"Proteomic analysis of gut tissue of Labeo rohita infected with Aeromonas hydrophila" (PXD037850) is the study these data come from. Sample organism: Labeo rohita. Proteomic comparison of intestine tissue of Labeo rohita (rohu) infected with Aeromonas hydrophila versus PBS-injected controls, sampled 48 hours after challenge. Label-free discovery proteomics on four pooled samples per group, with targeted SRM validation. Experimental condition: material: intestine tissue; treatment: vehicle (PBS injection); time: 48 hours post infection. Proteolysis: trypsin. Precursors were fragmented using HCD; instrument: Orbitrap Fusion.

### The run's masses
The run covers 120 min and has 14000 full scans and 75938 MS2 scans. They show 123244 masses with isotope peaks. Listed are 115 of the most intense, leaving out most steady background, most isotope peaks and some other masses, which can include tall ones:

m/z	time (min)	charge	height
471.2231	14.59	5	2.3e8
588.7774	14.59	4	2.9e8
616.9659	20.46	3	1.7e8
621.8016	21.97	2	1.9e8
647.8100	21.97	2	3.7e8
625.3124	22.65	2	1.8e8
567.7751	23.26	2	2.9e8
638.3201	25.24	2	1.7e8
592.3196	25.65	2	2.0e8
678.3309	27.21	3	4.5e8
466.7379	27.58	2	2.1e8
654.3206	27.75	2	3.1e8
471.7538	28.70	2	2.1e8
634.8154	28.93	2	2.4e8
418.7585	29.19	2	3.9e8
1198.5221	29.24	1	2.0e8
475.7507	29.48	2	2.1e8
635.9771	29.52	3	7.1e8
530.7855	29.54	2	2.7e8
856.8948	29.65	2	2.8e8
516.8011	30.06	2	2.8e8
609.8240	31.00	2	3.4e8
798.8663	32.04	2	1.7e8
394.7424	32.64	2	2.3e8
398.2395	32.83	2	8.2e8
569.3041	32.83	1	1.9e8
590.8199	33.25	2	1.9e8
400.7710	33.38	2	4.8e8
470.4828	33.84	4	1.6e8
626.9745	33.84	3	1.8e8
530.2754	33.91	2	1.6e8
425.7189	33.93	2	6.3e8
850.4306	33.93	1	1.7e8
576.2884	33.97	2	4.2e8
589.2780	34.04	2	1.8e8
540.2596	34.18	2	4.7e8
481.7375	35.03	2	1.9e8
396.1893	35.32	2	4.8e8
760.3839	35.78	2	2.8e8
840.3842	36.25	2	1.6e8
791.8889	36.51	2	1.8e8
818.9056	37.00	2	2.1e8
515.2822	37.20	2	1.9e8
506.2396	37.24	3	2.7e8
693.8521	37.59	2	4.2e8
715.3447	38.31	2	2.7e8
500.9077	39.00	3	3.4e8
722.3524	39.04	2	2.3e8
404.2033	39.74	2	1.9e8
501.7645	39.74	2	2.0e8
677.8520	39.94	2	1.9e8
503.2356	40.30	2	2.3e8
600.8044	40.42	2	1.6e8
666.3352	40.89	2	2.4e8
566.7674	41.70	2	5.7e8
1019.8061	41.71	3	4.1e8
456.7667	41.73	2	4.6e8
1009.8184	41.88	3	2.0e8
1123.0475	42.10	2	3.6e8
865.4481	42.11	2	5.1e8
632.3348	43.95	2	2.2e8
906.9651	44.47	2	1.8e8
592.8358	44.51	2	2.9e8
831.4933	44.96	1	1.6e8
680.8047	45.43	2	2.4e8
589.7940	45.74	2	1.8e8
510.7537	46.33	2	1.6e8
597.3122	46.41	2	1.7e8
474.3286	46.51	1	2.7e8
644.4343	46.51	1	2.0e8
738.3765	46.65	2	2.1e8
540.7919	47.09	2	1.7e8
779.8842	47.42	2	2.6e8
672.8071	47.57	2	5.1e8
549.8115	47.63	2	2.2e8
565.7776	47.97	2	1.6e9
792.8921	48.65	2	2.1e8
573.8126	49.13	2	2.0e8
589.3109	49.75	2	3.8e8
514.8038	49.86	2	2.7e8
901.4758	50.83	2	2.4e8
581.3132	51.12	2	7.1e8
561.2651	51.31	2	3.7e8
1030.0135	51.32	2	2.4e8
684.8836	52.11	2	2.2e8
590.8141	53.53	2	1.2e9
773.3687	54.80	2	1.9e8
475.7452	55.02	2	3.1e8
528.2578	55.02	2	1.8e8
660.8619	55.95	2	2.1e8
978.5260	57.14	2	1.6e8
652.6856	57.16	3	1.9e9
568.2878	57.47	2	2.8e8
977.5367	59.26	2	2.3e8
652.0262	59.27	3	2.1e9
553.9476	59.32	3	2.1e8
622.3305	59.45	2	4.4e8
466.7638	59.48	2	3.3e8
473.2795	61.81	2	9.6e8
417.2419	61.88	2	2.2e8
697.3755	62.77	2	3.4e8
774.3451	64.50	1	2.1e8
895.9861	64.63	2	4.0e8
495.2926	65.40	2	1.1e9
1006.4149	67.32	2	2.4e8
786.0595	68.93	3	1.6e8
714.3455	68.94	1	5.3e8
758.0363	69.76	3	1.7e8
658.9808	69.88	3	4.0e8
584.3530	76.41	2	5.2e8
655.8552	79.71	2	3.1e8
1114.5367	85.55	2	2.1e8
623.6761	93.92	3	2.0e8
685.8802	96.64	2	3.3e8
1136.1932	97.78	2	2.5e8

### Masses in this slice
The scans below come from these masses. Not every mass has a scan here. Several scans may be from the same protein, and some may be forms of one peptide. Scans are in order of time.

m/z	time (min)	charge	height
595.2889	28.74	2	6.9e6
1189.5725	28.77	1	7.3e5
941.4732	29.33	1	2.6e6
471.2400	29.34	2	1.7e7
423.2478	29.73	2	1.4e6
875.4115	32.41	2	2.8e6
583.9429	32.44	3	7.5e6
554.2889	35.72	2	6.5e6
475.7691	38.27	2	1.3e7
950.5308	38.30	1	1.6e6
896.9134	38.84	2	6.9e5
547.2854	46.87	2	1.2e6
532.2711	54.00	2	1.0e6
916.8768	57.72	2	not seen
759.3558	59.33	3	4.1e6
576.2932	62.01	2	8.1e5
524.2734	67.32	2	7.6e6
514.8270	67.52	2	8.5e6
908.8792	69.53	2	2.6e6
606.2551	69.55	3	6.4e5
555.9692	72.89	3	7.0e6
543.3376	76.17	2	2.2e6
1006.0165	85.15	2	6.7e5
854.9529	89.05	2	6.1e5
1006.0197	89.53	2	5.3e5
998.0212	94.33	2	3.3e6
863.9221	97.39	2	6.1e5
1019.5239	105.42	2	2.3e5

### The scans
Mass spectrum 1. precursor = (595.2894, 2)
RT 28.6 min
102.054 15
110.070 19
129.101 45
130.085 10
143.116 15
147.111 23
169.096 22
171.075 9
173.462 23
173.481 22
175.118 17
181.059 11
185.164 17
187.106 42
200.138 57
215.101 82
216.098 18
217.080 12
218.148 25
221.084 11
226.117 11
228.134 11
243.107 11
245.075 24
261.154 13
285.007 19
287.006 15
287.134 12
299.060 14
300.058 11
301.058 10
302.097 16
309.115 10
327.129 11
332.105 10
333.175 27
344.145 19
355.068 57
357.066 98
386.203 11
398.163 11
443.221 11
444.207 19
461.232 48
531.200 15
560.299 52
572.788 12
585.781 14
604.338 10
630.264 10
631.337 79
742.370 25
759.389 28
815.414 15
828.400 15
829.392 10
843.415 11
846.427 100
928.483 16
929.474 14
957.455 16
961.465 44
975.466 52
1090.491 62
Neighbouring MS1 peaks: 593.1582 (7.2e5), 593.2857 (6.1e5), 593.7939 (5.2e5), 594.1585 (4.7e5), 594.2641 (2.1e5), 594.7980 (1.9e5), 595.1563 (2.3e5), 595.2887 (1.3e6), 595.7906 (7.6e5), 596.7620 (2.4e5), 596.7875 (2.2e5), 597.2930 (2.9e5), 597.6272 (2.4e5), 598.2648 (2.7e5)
Ions assigned: y1 +K at 147.11, y2 +A at 218.15, y3 +D at 333.18, y4 +Q at 461.23, y5 +V at 560.30, y6 +A at 631.34, y7 +Q at 759.39, y8 +S at 846.43, y9 +E at 975.47, y10 +D at 1090.49, b2 +VD at 215.10, b3 +E at 344.15, b6 +SQA at 630.26, y1-H2O at 129.10, y1-NH3 at 130.09, y2-H2O at 200.14, y4-H2O at 443.22, y4-NH3 at 444.21, y7-NH3 at 742.37, y8-NH3 at 829.39, y9-H2O at 957.46, a2 at 187.11, int. SQ at 216.10, int. ES at 217.08, int. VQ at 228.13, int. DE at 245.08, int. SQA at 287.13, int. DES at 332.11, int. SQAV at 386.20, E immonium at 102.05
Top candidate: VDESQAVQDAK 0.99
Source protein: Annexin (ROHU_022198, A0A498M537)

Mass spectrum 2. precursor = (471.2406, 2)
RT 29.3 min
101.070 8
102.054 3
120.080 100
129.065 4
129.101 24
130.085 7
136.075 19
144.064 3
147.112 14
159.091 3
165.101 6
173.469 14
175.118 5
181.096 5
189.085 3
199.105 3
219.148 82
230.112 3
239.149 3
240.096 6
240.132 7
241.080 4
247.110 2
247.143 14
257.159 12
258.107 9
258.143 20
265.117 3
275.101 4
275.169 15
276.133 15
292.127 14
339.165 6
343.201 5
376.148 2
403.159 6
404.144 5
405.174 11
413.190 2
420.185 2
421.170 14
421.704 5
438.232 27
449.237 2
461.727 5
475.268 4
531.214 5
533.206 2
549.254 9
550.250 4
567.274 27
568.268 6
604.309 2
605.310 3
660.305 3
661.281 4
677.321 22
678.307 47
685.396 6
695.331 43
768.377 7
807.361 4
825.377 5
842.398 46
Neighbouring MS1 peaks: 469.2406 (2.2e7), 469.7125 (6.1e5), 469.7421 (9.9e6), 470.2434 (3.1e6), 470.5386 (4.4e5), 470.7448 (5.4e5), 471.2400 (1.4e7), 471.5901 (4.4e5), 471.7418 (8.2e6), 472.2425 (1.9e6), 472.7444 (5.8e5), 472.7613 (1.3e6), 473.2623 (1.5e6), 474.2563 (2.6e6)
Ions assigned: y1 +K at 147.11, y2 +Q at 275.17, y3 +Y at 438.23, y4 +E at 567.27, y5 +Q at 695.33, y6 +F at 842.40, y6++ at 421.70, b2 +VF at 247.14, y1-H2O at 129.10, y1-NH3 at 130.09, y2-H2O at 257.16, y2-NH3 at 258.14, y4-NH3 at 550.25, y5-H2O at 677.32, y5-NH3 at 678.31, y5-H2O++ at 339.17, y6-NH3 at 825.38, y6-NH3++ at 413.19, a2 at 219.15, int. QE-CO at 230.11, int. QE-H2O at 240.10, int. QE at 258.11, int. FQ at 276.13, int. YQ at 292.13, int. QEY-H2O at 403.16, int. FQE at 405.17, int. QEY at 421.17, Q immonium at 101.07, E immonium at 102.05, F immonium at 120.08, Y immonium at 136.08
Top candidate: VFQEYQK 0.99
Source protein: Annexin (ROHU_022198, A0A498M537)

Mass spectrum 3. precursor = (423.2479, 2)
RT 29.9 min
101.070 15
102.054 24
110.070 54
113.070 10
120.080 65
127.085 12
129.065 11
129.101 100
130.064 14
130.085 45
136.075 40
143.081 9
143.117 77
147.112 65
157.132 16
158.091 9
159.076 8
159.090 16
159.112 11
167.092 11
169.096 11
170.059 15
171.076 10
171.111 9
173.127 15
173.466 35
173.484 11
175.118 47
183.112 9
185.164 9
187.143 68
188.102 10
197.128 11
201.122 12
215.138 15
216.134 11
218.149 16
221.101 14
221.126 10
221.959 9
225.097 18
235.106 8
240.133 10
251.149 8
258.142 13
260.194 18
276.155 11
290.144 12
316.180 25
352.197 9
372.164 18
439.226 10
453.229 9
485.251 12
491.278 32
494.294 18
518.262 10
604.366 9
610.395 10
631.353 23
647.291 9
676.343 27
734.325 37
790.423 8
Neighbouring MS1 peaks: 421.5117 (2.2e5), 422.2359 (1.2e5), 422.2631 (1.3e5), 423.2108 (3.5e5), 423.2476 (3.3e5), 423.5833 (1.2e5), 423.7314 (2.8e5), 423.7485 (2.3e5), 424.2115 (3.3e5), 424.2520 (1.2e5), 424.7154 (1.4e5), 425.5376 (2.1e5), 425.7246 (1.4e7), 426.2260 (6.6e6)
Ions assigned: y1 +K at 147.11, y2 +I at 260.19, y4 +SF at 494.29, y5 +H at 631.35, y5++ at 316.18, b2 +TL at 215.14, b3 +H at 352.20, b4 +S at 439.23, y1-H2O at 129.10, y1-NH3 at 130.09, b2-H2O at 197.13, a2 at 187.14, int. HSF at 372.16, int. LHSF at 485.25, H immonium at 110.07, F immonium at 120.08
Top candidate: TLHSFIK 0.99
Source protein: Annexin (ROHU_022198, A0A498M537)

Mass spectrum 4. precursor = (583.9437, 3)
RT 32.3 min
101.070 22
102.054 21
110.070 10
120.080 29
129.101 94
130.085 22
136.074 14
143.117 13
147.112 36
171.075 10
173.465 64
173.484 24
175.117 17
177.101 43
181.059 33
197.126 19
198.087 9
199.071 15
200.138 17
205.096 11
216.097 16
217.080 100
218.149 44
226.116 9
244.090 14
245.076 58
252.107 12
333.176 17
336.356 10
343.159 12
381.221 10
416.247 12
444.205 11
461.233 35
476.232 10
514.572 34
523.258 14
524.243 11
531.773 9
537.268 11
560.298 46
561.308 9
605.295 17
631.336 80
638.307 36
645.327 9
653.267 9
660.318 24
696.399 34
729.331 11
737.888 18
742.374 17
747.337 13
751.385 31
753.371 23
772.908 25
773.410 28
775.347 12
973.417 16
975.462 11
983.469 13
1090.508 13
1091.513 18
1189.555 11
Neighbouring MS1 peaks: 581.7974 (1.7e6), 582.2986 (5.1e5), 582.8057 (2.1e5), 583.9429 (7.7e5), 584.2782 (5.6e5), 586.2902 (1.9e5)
Against scan 1, this peptide measures about 560.25 Da heavier. The peaks in common include scan 1's y1, y2, y3, y4, y5, y6, y9 and y10. Moved by the same mass: that scan's b2 to 775.35 (b7 here).
Ions assigned: y1 +K at 147.11, y2 +A at 218.15, y3 +D at 333.18, y4 +Q at 461.23, y5 +V at 560.30, y6 +A at 631.34, y9 +ESQ at 975.46, y10 +D at 1090.51, y11 +V at 1189.56, y14++ +STK at 753.37, b2 +DE at 245.08, b6 at 660.32, b7 +D at 775.35, y1-H2O at 129.10, y1-NH3 at 130.09, y2-H2O at 200.14, y4-NH3 at 444.21, y7-NH3 at 742.37, b9-H2O at 973.42, a2 at 217.08, int. VQD at 343.16, int. STKV at 416.25, Q immonium at 101.07, E immonium at 102.05, y10 M+1 at 1091.51
Top candidate: DESTKVDESQAVQDAK 0.99
Source protein: Annexin (ROHU_022198, A0A498M537)

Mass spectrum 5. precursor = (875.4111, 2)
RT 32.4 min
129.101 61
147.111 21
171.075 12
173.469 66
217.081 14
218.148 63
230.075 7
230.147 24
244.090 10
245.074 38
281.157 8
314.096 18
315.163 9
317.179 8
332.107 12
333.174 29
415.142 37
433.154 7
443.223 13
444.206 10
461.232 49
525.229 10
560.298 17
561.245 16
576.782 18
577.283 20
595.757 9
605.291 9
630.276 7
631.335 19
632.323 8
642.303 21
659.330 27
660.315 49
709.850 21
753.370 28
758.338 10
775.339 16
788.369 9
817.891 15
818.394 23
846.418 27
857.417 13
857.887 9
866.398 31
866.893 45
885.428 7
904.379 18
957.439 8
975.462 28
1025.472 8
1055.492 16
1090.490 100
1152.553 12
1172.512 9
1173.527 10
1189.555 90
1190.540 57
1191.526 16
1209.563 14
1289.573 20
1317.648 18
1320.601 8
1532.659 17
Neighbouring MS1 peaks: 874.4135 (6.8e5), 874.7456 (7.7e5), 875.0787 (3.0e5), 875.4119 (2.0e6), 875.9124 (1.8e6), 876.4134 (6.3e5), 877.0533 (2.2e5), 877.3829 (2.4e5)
The same neutral mass as scan 4, at another charge and at about the same time. The peaks in common include scan 4's y3, y4, y5, y6, y9, y10, y11 and y14++.
Ions assigned: y1 +K at 147.11, y2 +A at 218.15, y3 +D at 333.17, y4 +Q at 461.23, y5 +V at 560.30, y6 +A at 631.34, y8 +SQ at 846.42, y9 +E at 975.46, y10 +D at 1090.49, y11 +V at 1189.56, y12 +K at 1317.65, y12++ at 659.33, y13++ +T at 709.85, y14++ +S at 753.37, y15++ +E at 817.89, b2 +DE at 245.07, b3 +S at 332.11, b4 +T at 433.15, b5 +K at 561.25, b6 +V at 660.32, b7 +D at 775.34, b8 +E at 904.38, b11++ +SQA at 595.76, b12 +V at 1289.57, b14 +QD at 1532.66, y1-H2O at 129.10, y3-H2O at 315.16, y4-H2O at 443.22, y4-NH3 at 444.21, b3-H2O at 314.10, b4-H2O at 415.14, b6-H2O at 642.30, a2 at 217.08, a6 at 632.32, prec-H2O++ at 866.40, prec-NH3++ at 866.89, int. TK at 230.15, int. QD at 244.09, int. STK at 317.18, y15++ M+1 at 818.39
Top candidate: DESTKVDESQAVQDAK 0.99
Source protein: Annexin (ROHU_022198, A0A498M537)

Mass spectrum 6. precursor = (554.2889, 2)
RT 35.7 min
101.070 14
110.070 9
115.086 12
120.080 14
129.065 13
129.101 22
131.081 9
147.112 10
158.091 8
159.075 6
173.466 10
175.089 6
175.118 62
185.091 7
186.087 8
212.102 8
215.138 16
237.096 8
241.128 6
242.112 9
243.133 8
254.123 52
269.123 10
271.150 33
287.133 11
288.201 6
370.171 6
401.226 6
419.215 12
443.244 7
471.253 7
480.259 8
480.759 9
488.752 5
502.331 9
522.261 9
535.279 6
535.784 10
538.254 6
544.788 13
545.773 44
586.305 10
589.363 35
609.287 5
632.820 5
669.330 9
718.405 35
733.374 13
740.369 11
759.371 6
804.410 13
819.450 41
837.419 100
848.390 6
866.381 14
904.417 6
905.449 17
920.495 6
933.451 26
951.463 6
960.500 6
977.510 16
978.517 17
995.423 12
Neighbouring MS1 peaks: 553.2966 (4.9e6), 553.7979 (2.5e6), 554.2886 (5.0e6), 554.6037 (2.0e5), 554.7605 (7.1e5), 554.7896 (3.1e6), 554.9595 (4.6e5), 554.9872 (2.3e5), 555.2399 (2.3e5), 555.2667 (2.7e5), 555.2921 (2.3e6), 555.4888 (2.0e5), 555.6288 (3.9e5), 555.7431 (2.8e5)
Ions assigned: y1 +R at 175.12, y4 +FAE at 522.26, y5 +F at 669.33, y6 +A at 740.37, y7 +P at 837.42, y7++ at 419.22, b2 +NR at 271.15, b5 +PAF at 586.31, b6 +F at 733.37, b7 +A at 804.41, b8 +E at 933.45, y1-NH3 at 158.09, y2-NH3 at 287.13, y8-NH3++ at 488.75, b2-NH3 at 254.12, prec-NH3++ at 545.77, F immonium at 120.08
Top candidate: NRPAFFAER 0.99
Source protein: Annexin (ROHU_022198, A0A498M537)
Probably mixed in: GAGTTESTLIR [z=2] - b2 at 129.07, b3 at 186.09, y2 at 288.20, y4 at 502.33, y5 at 589.36, y6 at 718.41, y7 at 819.45, y8 at 920.50

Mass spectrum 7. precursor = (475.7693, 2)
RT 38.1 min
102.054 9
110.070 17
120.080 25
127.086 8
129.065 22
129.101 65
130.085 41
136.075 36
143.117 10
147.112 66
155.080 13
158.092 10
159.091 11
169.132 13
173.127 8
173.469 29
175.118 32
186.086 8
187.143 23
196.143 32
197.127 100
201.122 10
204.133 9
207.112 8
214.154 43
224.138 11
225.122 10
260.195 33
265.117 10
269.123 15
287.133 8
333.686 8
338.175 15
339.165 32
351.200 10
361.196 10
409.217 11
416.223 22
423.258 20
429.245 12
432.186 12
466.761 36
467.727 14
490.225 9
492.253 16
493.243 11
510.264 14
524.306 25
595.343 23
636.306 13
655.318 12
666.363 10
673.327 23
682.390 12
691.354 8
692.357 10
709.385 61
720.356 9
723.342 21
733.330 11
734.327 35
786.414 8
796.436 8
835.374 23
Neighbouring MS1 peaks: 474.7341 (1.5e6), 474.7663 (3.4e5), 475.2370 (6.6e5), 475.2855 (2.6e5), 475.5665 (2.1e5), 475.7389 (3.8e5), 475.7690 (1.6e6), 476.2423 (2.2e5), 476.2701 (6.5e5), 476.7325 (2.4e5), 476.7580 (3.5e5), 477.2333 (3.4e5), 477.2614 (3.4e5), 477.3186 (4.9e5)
Ions assigned: y1 +K at 147.11, y2 +L at 260.20, y3 +Y at 423.26, y4 +T at 524.31, y5 +A at 595.34, y6 +N at 709.39, y1-H2O at 129.10, y1-NH3 at 130.09, y6-NH3 at 692.36, b2-H2O at 224.14, b2-NH3 at 225.12, b3-NH3 at 339.17, b4-H2O at 409.22, b5-H2O at 510.26, b6-H2O at 673.33, b7-H2O at 786.41, a2 at 214.15, prec-H2O++ at 466.76, int. NAT-H2O at 269.12, int. NAT at 287.13, Y immonium at 136.08
Top candidate: QINATYLK 0.99
Source protein: Annexin (ROHU_022198, A0A498M537)

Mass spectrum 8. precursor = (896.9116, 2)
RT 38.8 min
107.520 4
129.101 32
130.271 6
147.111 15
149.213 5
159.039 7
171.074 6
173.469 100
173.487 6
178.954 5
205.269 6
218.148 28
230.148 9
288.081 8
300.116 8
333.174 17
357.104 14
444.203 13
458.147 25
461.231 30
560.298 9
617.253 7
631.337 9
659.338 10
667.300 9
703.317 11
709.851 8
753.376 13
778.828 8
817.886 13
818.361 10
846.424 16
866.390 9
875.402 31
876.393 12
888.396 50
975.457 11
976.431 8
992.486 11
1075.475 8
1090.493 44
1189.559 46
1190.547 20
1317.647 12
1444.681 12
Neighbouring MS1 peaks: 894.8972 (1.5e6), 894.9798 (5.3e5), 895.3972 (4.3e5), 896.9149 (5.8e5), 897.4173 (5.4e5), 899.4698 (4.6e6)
Compared with scan 4, this peptide measures about 43.00 Da heavier. The peaks in common include scan 4's y3, y4, y5, y6, y9, y10, y11 and y14++. Shifted by that mass: that scan's b2 to 288.08, b6 to 703.32, b7 to 818.36.
Ions assigned: y1 +K at 147.11, y2 +A at 218.15, y3 +D at 333.17, y4 +Q at 461.23, y5 +V at 560.30, y6 +A at 631.34, y8 +SQ at 846.42, y9 +E at 975.46, y10 +D at 1090.49, y11 +V at 1189.56, y12 +K at 1317.65, y12++ at 659.34, y13++ +T at 709.85, y14++ +S at 753.38, y15++ +E at 817.89, b1 +[Carbamyl]-D at 159.04, b2 +E at 288.08, b6 at 703.32, b7 +D at 818.36, b11++ at 617.25, y1-H2O at 129.10, y4-NH3 at 444.20, b3-H2O at 357.10, b4-H2O at 458.15, prec-NH3++ at 888.40, int. TK at 230.15
Top candidate: [Carbamyl]-DESTKVDESQAVQDAK 0.90
Source protein: Annexin (ROHU_022198, A0A498M537)

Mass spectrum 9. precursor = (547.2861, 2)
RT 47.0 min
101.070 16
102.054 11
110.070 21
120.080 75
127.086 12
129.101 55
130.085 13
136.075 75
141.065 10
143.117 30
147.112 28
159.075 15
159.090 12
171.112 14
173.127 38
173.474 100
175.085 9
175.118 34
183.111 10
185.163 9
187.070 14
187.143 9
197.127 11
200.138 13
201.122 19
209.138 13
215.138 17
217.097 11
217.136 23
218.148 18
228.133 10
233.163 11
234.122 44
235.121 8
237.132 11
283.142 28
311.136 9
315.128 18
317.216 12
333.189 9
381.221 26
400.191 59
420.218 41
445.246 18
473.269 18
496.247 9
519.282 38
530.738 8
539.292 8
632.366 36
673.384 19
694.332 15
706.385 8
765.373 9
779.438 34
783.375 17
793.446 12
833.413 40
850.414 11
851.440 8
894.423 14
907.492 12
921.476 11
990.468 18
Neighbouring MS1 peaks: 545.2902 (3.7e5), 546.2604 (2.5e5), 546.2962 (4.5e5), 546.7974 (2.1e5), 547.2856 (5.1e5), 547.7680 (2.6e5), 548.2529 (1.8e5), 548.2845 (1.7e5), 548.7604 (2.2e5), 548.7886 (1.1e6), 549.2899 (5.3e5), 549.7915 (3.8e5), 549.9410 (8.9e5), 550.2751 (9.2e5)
Ions assigned: y1 +R at 175.12, y4 +GTS at 420.22, y5 +V at 519.28, y6 +L at 632.37, y7 +F at 779.44, y8 +Q at 907.49, b2 +GE at 187.07, b3 +Q at 315.13, y7-H2O++ at 381.22, y8-H2O++ at 445.25, a2 at 159.08, Q immonium at 101.07, E immonium at 102.05, F immonium at 120.08
Top candidate: GEQFLVGTSR 0.99
Source protein: Echinoderm microtubule-associated-like 4 (ROHU_021900, A0A498MVJ2)

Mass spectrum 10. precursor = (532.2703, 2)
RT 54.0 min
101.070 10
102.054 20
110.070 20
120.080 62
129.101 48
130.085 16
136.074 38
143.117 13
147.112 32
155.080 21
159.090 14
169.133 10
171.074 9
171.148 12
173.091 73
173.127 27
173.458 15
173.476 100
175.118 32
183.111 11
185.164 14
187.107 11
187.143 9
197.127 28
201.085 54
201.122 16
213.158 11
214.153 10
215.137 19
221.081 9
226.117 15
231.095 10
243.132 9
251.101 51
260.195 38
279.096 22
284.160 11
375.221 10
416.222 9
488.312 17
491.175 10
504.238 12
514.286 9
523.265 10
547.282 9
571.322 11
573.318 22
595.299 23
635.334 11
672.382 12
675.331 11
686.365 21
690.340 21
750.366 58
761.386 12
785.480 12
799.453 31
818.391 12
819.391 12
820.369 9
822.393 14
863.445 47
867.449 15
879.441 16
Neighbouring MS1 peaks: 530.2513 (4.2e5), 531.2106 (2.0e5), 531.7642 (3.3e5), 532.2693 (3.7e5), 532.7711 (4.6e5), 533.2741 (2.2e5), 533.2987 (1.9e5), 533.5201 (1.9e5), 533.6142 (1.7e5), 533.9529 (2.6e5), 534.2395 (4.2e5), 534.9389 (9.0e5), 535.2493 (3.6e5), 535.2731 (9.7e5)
Ions assigned: y1 +K at 147.11, y2 +I at 260.20, y3 +D at 375.22, y5 +M[Oxidation]L at 635.33, y6 +D at 750.37, y7 +I at 863.45, b2 +AE at 201.09, y1-H2O at 129.10, y1-NH3 at 130.09, y6-CH4SO at 686.37, y7-CH4SO at 799.45, a2 at 173.09, prec-H2O++ at 523.27, int. DM[Oxidation]LD at 491.18, E immonium at 102.05
Top candidate: AEIDM[Oxidation]LDIK 0.99
Source protein: Annexin (ROHU_022198, A0A498M537)

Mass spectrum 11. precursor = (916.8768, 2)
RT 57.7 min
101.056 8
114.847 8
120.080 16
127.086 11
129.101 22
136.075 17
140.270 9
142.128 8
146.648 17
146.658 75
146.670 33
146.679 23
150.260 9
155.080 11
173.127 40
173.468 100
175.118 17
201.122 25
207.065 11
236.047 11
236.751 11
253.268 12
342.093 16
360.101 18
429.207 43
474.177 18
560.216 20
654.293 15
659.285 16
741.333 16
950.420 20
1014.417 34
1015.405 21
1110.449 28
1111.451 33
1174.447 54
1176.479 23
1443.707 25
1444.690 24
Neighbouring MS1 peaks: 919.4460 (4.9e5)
Ions assigned: y1 +R at 175.12, y5 at 654.29, y6 +S at 741.33, y9 +GDT at 1014.42, y10 +C[Carbamidomethyl] at 1174.45, b2 +SL at 201.12, b5 +EDD at 560.22, b6 +V at 659.29, y9-CH4SO at 950.42, y10-CH4SO at 1110.45, a2 at 173.13, int. EDD-H2O at 342.09, int. EDD at 360.10, F immonium at 120.08, y10-CH4SO M+1 at 1111.45
Top candidate: SLEDDVC[Carbamidomethyl]GDTSGM[Oxidation]FQR 0.90
Source protein: Annexin (ROHU_022198, A0A498M537)

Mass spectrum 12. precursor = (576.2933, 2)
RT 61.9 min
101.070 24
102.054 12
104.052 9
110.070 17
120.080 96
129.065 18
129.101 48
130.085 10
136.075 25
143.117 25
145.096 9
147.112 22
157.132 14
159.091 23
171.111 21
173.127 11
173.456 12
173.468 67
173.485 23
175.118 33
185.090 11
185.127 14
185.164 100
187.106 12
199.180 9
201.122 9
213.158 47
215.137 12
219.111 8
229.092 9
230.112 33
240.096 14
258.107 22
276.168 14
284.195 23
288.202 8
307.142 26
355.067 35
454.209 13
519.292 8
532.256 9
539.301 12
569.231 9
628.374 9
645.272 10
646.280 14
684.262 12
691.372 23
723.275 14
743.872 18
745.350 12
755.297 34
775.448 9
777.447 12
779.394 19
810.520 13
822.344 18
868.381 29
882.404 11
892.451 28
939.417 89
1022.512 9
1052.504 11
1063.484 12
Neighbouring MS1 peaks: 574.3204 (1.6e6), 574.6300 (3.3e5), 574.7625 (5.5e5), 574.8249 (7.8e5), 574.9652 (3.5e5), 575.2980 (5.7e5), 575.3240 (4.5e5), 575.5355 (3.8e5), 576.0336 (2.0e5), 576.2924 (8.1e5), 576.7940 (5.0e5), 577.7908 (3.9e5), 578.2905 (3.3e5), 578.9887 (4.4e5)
Ions assigned: y1 +K at 147.11, y2 +C[Carbamidomethyl] at 307.14, y3 +F at 454.21, y4 +D at 569.23, y5 +D at 684.26, y6 +A at 755.30, y7 +L at 868.38, y8 +A at 939.42, y9 +I at 1052.50, b2 +VI at 213.16, b3 +A at 284.20, y1-H2O at 129.10, y1-NH3 at 130.09, a2 at 185.16, F immonium at 120.08
Top candidate: VIALADDFC[Carbamidomethyl]K 0.99
Source protein: Echinoderm microtubule-associated-like 4 (ROHU_021900, A0A498MVJ2)

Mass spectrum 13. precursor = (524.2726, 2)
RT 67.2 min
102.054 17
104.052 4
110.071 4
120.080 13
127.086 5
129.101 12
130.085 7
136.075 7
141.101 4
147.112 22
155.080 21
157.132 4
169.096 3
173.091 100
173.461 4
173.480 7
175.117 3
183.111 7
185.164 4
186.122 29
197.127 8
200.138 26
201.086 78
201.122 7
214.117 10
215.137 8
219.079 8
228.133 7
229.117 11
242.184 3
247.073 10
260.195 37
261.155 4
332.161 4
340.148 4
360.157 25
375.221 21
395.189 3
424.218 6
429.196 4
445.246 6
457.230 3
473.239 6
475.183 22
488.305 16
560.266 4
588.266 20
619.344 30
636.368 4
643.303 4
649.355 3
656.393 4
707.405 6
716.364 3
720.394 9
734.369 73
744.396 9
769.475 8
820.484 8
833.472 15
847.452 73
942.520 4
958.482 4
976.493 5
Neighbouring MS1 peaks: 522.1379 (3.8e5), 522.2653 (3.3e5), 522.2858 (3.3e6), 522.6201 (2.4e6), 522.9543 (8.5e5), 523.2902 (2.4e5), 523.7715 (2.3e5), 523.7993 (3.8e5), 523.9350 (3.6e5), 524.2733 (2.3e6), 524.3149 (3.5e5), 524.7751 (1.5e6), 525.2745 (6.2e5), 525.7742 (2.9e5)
Against scan 10, this peptide measures about 16.00 Da lighter. The peaks in common include that scan's b2, y1, y2 and y3. Shifted by that mass: scan 10's y5 to 619.34, y6 to 734.37, y7 to 847.45.
Ions assigned: y1 +K at 147.11, y2 +I at 260.20, y3 +D at 375.22, y4 +L at 488.31, y5 +M at 619.34, y6 +D at 734.37, y7 +I at 847.45, y8 +E at 976.49, b2 +AE at 201.09, b4 +ID at 429.20, y1-H2O at 129.10, y1-NH3 at 130.09, y2-H2O at 242.18, y6-H2O at 716.36, y8-H2O at 958.48, a2 at 173.09, int. ID-CO at 201.12, int. DM-CO at 219.08, int. ID at 229.12, int. DM at 247.07, int. IDM at 360.16, int. IDML at 473.24, int. DMLD at 475.18, E immonium at 102.05, M immonium at 104.05
Top candidate: AEIDMLDIK 0.99
Source protein: Annexin (ROHU_022198, A0A498M537)

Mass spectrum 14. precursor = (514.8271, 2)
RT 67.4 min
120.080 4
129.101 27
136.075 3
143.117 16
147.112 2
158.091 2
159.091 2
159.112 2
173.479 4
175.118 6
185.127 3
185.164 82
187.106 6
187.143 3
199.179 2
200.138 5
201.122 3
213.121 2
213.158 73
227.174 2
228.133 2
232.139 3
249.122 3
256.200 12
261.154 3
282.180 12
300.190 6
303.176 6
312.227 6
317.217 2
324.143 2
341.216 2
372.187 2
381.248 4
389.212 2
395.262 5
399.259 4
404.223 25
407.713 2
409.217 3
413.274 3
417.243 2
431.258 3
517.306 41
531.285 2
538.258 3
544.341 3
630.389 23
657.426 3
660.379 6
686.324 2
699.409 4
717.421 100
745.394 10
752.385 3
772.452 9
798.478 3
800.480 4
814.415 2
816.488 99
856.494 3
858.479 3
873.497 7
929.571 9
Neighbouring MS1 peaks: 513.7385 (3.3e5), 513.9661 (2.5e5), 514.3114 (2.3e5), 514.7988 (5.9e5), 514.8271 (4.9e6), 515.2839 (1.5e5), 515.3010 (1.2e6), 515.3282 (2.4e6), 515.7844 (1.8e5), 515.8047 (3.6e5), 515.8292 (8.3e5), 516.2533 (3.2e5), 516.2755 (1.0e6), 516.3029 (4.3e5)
Ions assigned: y1 +R at 175.12, y2 +G at 232.14, y3 +A at 303.18, y4 +T at 404.22, y5 +L at 517.31, y6 +L at 630.39, y7 +S at 717.42, y8 +V at 816.49, y9 +L at 929.57, b2 +VL at 213.16, b3 +V at 312.23, b4 +S at 399.26, y1-NH3 at 158.09, y7-H2O at 699.41, y8-H2O at 798.48, b4-H2O at 381.25, a2 at 185.16, int. VS-CO at 159.11, int. VS at 187.11, int. LL-CO at 199.18, int. SL at 201.12, int. LL at 227.17, int. LVS-H2O at 282.18, int. LVS at 300.19, int. LVSL at 413.27
Top candidate: VLVSLLTAGR 0.99
Source protein: Annexin (ROHU_022198, A0A498M537)

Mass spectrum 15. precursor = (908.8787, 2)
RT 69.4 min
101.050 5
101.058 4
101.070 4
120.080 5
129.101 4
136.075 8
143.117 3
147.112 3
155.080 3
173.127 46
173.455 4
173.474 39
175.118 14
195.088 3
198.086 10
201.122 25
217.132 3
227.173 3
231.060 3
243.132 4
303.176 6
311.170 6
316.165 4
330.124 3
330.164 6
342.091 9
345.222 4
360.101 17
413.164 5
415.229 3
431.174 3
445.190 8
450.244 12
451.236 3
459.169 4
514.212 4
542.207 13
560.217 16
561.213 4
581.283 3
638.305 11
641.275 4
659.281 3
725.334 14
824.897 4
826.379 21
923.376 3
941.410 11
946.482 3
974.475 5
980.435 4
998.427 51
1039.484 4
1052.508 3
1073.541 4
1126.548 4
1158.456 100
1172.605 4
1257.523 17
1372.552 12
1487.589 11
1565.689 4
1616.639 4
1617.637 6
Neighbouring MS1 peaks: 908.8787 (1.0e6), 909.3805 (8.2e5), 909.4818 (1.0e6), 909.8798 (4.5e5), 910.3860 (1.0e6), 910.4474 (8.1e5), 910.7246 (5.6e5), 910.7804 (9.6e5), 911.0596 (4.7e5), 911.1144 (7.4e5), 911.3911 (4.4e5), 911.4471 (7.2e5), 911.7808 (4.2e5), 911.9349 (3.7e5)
Relative to scan 11, the neutral mass is about 16.00 Da lighter. The peaks in common include that scan's b2, b5, b6 and y1. Moved by the same mass: that scan's y5 to 638.31, y6 to 725.33, y9 to 998.43, y10 to 1158.46.
Ions assigned: y1 +R at 175.12, y2 +Q at 303.18, y3 +F at 450.24, y4 +M at 581.28, y5 +G at 638.31, y6 +S at 725.33, y7 +T at 826.38, y8 +D at 941.41, y9 +G at 998.43, y10 +C[Carbamidomethyl] at 1158.46, y11 +V at 1257.52, y12 +D at 1372.55, y13 +D at 1487.59, y14 +E at 1616.64, b2 +SL at 201.12, b3 +E at 330.16, b4 +D at 445.19, b5 +D at 560.22, b6 +V at 659.28, b5-H2O at 542.21, b6-H2O at 641.28, a2 at 173.13, int. DD at 231.06, int. LE at 243.13, int. EDD-H2O at 342.09, int. EDD at 360.10, int. EDDV at 459.17, Q immonium at 101.07, F immonium at 120.08, y14 M+1 at 1617.64
Top candidate: SLEDDVC[Carbamidomethyl]GDTSGMFQR 0.99
Source protein: Annexin (ROHU_022198, A0A498M537)

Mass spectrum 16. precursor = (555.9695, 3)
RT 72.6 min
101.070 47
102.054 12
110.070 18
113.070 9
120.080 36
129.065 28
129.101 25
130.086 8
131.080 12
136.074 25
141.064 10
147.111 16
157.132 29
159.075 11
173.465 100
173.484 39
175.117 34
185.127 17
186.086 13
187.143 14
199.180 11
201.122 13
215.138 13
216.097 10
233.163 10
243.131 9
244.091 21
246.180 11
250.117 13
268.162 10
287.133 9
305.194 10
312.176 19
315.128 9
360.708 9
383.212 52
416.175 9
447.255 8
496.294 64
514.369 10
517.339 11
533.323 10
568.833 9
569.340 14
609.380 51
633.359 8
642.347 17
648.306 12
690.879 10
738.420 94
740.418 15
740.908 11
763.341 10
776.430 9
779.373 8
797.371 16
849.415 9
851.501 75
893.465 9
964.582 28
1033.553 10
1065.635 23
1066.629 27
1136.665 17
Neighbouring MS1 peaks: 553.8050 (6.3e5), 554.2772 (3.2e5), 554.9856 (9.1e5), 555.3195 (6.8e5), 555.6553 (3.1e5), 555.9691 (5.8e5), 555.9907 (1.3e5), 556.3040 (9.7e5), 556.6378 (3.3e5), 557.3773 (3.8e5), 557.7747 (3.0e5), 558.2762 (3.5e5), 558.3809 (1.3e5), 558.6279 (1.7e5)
Ions assigned: y1 +R at 175.12, y2 +H at 312.18, y3 +A at 383.21, y4 +I at 496.29, y5 +I at 609.38, y5++ at 305.19, y6 +E at 738.42, y7 +I at 851.50, y8 +I at 964.58, y9 +T at 1065.64, y9++ at 533.32, y10 +A at 1136.67, y10++ at 568.83, y11++ +E at 633.36, y13++ +TN at 740.91, b2 +GA at 129.07, b3 +G at 186.09, b4 +T at 287.13, y6-H2O++ at 360.71, b9-H2O at 797.37, a2 at 101.07, int. GT-CO at 131.08, int. GT-H2O at 141.06, int. IA-CO at 157.13, int. GT at 159.08, int. IA at 185.13, int. TI-CO at 187.14, int. TI at 215.14, int. TN at 216.10, int. IE at 243.13, int. NE at 244.09, int. NEA at 315.13, int. TNEA at 416.18, E immonium at 102.05, H immonium at 110.07, y9 M+1 at 1066.63
Top candidate: GAGTNEATIIEIIAHR 0.99
Source protein: Annexin (ROHU_022198, A0A498M537)

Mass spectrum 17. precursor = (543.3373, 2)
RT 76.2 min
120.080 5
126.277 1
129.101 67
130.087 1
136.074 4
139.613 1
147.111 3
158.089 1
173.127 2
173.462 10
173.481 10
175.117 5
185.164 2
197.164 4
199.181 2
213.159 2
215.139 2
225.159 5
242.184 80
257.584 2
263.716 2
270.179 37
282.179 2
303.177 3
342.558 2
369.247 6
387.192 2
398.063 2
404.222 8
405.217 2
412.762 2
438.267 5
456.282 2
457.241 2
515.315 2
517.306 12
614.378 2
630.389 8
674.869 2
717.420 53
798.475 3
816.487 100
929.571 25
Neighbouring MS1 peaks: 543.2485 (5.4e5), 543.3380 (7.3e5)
Against scan 14, this peptide measures about 57.02 Da heavier. Recurring here: scan 14's y1, y3, y4, y5, y6, y7, y8 and y9. Shifted by that mass: scan 14's b2 to 270.18, b3 to 369.25, b4 to 456.28.
Ions assigned: y1 +R at 175.12, y3 +AG at 303.18, y4 +T at 404.22, y5 +L at 517.31, y6 +L at 630.39, y7 +S at 717.42, y8 +V at 816.49, y9 +L at 929.57, b2 +[Carbamidomethyl]-VL at 270.18, b3 +V at 369.25, b4 +S at 456.28, y1-NH3 at 158.09, y4-NH3 at 387.19, y8-H2O at 798.48, b4-H2O at 438.27, a1 at 129.10, a2 at 242.18, int. LV-CO at 185.16, int. LV at 213.16, int. LT at 215.14
Top candidate: [Carbamidomethyl]-VLVSLLTAGR 0.85
Source protein: Annexin (ROHU_022198, A0A498M537)

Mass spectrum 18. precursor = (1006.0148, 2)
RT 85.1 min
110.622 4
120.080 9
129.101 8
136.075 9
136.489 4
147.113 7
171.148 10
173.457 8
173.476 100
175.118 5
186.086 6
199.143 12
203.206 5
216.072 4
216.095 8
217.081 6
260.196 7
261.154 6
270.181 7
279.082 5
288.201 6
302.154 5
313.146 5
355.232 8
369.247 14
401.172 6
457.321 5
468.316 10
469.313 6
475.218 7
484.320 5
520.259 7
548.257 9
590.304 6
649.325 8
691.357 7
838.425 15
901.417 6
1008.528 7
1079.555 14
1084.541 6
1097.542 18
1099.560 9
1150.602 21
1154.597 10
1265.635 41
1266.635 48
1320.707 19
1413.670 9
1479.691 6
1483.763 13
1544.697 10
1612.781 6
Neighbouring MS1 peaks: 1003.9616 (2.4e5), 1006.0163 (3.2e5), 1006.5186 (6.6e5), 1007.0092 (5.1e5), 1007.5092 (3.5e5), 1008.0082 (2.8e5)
Ions assigned: y1 +K at 147.11, y2 +L at 260.20, y9 at 1097.54, y11 +PA at 1265.64, b2 +VV at 199.14, b4 +VG at 355.23, b5 +L at 468.32, y1-H2O at 129.10, a2 at 171.15, int. VGL at 270.18, int. GLM at 302.15, int. VVGL at 369.25, int. PVYD at 475.22, Y immonium at 136.08, y11 M+1 at 1266.64
Top candidate: VVVGLMM[Oxidation]PAPVYDAYELK 0.60; alternatively VVVGLM[Oxidation]MPAPVYDAYELK 0.30
Positional isomers that this scan does not fully resolve.
Source protein: Annexin (ROHU_022198, A0A498M537)

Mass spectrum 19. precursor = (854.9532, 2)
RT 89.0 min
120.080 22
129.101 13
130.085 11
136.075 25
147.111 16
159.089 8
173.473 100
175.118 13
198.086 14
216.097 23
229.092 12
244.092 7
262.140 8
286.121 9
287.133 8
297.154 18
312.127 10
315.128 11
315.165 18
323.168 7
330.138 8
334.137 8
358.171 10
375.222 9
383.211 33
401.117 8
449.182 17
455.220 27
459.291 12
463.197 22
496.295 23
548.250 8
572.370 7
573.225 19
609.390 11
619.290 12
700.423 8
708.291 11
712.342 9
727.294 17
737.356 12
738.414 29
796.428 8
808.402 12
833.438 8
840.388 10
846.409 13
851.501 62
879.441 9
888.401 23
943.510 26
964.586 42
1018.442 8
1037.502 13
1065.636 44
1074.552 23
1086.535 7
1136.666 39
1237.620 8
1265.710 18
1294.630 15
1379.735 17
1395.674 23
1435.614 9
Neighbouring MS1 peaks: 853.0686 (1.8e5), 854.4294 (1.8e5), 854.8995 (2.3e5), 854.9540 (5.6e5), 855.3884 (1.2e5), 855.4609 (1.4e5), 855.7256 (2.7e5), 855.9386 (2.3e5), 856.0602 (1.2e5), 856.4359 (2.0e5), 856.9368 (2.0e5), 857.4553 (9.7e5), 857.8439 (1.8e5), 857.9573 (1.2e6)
Relative to scan 16, the neutral mass is about 43.01 Da heavier. Recurring here: that scan's y1, y3, y4, y6, y7, y8, y9 and y10. Moved by the same mass: that scan's b3 to 229.09, b4 to 330.14.
Ions assigned: y1 +R at 175.12, y3 +AH at 383.21, y4 +I at 496.30, y6 +EI at 738.41, y7 +I at 851.50, y8 +I at 964.59, y9 +T at 1065.64, y10 +A at 1136.67, y11 +E at 1265.71, b3 +[Carbamyl]-GAG at 229.09, b4 +T at 330.14, b6 +NE at 573.23, y15-NH3++ at 796.43, b4-H2O at 312.13, b8-H2O at 727.29, int. NEA at 315.13
Top candidate: [Carbamyl]-GAGTNEATIIEIIAHR 0.85
Source protein: Annexin (ROHU_022198, A0A498M537)

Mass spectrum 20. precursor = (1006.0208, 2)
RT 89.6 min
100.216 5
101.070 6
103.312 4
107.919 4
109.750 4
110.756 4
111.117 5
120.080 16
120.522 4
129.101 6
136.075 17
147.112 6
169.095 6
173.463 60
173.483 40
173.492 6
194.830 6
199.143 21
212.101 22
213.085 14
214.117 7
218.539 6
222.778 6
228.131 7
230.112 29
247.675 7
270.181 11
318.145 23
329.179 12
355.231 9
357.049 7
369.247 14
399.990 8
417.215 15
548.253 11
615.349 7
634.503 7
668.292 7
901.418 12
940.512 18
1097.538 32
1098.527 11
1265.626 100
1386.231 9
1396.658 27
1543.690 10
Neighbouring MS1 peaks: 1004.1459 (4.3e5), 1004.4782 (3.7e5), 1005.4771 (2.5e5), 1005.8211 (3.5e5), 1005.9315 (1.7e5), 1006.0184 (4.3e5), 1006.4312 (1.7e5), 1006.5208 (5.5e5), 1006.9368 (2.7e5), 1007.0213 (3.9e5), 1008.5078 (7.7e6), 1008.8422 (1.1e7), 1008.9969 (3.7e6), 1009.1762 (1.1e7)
Ions assigned: y1 +K at 147.11, y7 at 901.42, y9 +PV at 1097.54, y11 +PA at 1265.63, y12 +M at 1396.66, y13 +M[Oxidation] at 1543.69, b2 +VV at 199.14, b4 +VG at 355.23, b6 +LM[Oxidation] at 615.35, y1-H2O at 129.10, int. GLM[Oxidation] at 318.15, int. VVGL at 369.25, Y immonium at 136.08
Top candidate: VVVGLM[Oxidation]MPAPVYDAYELK 0.90
Source protein: Annexin (ROHU_022198, A0A498M537)

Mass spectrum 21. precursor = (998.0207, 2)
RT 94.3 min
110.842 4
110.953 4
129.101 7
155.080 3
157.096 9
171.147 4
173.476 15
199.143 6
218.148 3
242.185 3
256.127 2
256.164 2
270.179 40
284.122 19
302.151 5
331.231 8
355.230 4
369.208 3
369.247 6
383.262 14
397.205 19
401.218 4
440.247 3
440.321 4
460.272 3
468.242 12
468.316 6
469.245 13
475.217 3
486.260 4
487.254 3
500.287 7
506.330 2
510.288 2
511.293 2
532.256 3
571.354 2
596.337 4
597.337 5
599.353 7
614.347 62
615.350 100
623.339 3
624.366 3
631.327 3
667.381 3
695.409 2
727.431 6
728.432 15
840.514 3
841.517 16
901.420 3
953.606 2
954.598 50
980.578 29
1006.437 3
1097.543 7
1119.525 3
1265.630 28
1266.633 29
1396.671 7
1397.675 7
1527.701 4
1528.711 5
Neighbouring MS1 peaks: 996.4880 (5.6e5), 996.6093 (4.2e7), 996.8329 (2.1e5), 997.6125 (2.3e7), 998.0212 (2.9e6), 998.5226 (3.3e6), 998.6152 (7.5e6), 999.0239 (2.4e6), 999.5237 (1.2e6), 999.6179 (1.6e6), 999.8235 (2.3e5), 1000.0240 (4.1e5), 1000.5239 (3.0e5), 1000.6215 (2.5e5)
Compared with scan 20, this peptide measures about 16.00 Da lighter. Shared peaks include that scan's b2, b4, y7, y9, y11 and y12. Moved by the same mass: scan 20's b6 to 599.35, y13 to 1527.70.
Ions assigned: y5 at 623.34, y7 +YD at 901.42, y9 +PV at 1097.54, y11 +PA at 1265.63, y12 +M at 1396.67, y13 +M at 1527.70, b2 +VV at 199.14, b4 +VG at 355.23, b5 +L at 468.32, b6 +M at 599.35, y1-H2O at 129.10, y2-H2O at 242.19, a2 at 171.15, a5 at 440.32, y11 M+1 at 1266.63, y12 M+1 at 1397.68, y13 M+1 at 1528.71
Top candidate: VVVGLMMPAPVYDAYELK 0.90
Source protein: Annexin (ROHU_022198, A0A498M537)

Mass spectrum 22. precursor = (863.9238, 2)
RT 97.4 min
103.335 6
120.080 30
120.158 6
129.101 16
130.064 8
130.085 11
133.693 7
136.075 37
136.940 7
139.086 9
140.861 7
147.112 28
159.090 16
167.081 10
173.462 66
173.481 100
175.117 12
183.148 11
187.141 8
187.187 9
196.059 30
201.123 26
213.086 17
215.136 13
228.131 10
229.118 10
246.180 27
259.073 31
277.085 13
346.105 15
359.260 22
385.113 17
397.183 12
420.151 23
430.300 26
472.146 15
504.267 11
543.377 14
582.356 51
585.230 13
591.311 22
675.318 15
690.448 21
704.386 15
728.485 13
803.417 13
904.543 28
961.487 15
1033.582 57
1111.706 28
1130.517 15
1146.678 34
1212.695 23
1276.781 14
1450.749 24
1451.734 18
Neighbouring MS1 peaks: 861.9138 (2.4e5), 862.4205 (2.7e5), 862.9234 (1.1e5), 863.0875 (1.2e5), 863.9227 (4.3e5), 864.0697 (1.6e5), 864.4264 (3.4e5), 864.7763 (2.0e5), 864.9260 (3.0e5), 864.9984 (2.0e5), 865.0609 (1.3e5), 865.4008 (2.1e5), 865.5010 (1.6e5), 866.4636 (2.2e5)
Ions assigned: y1 +K at 147.11, y2 +V at 246.18, y3 +I at 359.26, y4 +A at 430.30, y5 +L at 543.38, y6 +F at 690.45, y8 +DV at 904.54, y9 +E at 1033.58, y10 +L at 1146.68, y13 +SGC[Carbamidomethyl] at 1450.75, b2 +EM[Oxidation] at 277.09, y1-H2O at 129.10, y1-NH3 at 130.09, b2-CH4SO at 213.09, b2-H2O at 259.07, b3-H2O at 346.11, F immonium at 120.08
Top candidate: EM[Oxidation]SGC[Carbamidomethyl]LEDVFLAIVK 0.99
Source protein: Annexin (ROHU_022198, A0A498M537)

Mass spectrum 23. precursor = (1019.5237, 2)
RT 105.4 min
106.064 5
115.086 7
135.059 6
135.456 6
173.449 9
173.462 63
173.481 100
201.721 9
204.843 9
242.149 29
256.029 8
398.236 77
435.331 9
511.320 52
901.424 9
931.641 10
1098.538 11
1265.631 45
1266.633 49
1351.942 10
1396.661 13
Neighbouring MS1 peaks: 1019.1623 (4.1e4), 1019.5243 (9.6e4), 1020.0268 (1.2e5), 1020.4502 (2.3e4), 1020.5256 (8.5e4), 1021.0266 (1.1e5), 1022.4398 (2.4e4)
Ions assigned: y7 at 901.42, y11 at 1265.63, y12 +M at 1396.66, b2 +[Carbamyl]-VV at 242.15, b4 +VG at 398.24, b5 +L at 511.32, a1 at 115.09, y11 M+1 at 1266.63
Top candidate: [Carbamyl]-VVVGLMMPAPVYDAYELK 0.40
Source protein: Annexin (ROHU_022198, A0A498M537), if the peptide is right

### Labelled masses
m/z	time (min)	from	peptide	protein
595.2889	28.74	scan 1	VDESQAVQDAK	Annexin (A0A498M537)
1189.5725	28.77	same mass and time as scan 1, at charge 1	VDESQAVQDAK	Annexin (A0A498M537)
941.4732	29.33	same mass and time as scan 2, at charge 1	VFQEYQK	Annexin (A0A498M537)
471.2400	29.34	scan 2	VFQEYQK	Annexin (A0A498M537)
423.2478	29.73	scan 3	TLHSFIK	Annexin (A0A498M537)
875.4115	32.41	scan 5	DESTKVDESQAVQDAK	Annexin (A0A498M537)
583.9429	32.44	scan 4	DESTKVDESQAVQDAK	Annexin (A0A498M537)
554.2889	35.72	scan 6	NRPAFFAER	Annexin (A0A498M537)
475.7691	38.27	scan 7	QINATYLK	Annexin (A0A498M537)
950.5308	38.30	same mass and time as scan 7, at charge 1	QINATYLK	Annexin (A0A498M537)
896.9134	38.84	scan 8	[Carbamyl]-DESTKVDESQAVQDAK	Annexin (A0A498M537)
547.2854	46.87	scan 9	GEQFLVGTSR	Echinoderm microtubule-associated-like 4 (A0A498MVJ2)
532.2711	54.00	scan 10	AEIDM[Oxidation]LDIK	Annexin (A0A498M537)
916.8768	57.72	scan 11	SLEDDVC[Carbamidomethyl]GDTSGM[Oxidation]FQR	Annexin (A0A498M537)
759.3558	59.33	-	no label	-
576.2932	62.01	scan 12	VIALADDFC[Carbamidomethyl]K	Echinoderm microtubule-associated-like 4 (A0A498MVJ2)
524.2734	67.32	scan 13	AEIDMLDIK	Annexin (A0A498M537)
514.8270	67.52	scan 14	VLVSLLTAGR	Annexin (A0A498M537)
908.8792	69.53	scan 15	SLEDDVC[Carbamidomethyl]GDTSGMFQR	Annexin (A0A498M537)
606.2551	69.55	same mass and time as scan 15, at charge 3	SLEDDVC[Carbamidomethyl]GDTSGMFQR	Annexin (A0A498M537)
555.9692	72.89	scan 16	GAGTNEATIIEIIAHR	Annexin (A0A498M537)
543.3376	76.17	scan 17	[Carbamidomethyl]-VLVSLLTAGR	Annexin (A0A498M537)
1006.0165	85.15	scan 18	VVVGLMM[Oxidation]PAPVYDAYELK (site uncertain)	Annexin (A0A498M537)
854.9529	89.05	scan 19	[Carbamyl]-GAGTNEATIIEIIAHR	Annexin (A0A498M537)
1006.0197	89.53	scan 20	VVVGLM[Oxidation]MPAPVYDAYELK	Annexin (A0A498M537)
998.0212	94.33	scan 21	VVVGLMMPAPVYDAYELK	Annexin (A0A498M537)
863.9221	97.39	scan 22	EM[Oxidation]SGC[Carbamidomethyl]LEDVFLAIVK	Annexin (A0A498M537)
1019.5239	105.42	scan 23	[Carbamyl]-VVVGLMMPAPVYDAYELK (only a guess)	Annexin (A0A498M537), if the peptide is right

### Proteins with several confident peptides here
- Scans 1, 2, 3, 4, 5, 6, 7, 8, 10, 11, 13, 14, 15, 16, 17, 18, 19, 20, 21 and 22: 12 peptides of Annexin (ROHU_022198, A0A498M537). These scans cover residues 31-46, 81-98, 125-132, 137-178, 210-216, 229-243, 247-255, 278-286 and 296-302 of its 321 residues. Scan 23 may belong here too.
- Scans 9 and 12: 2 peptides of Echinoderm microtubule-associated-like 4 (ROHU_021900, A0A498MVJ2). These scans cover residues 225-234 and 465-474 of its 650 residues.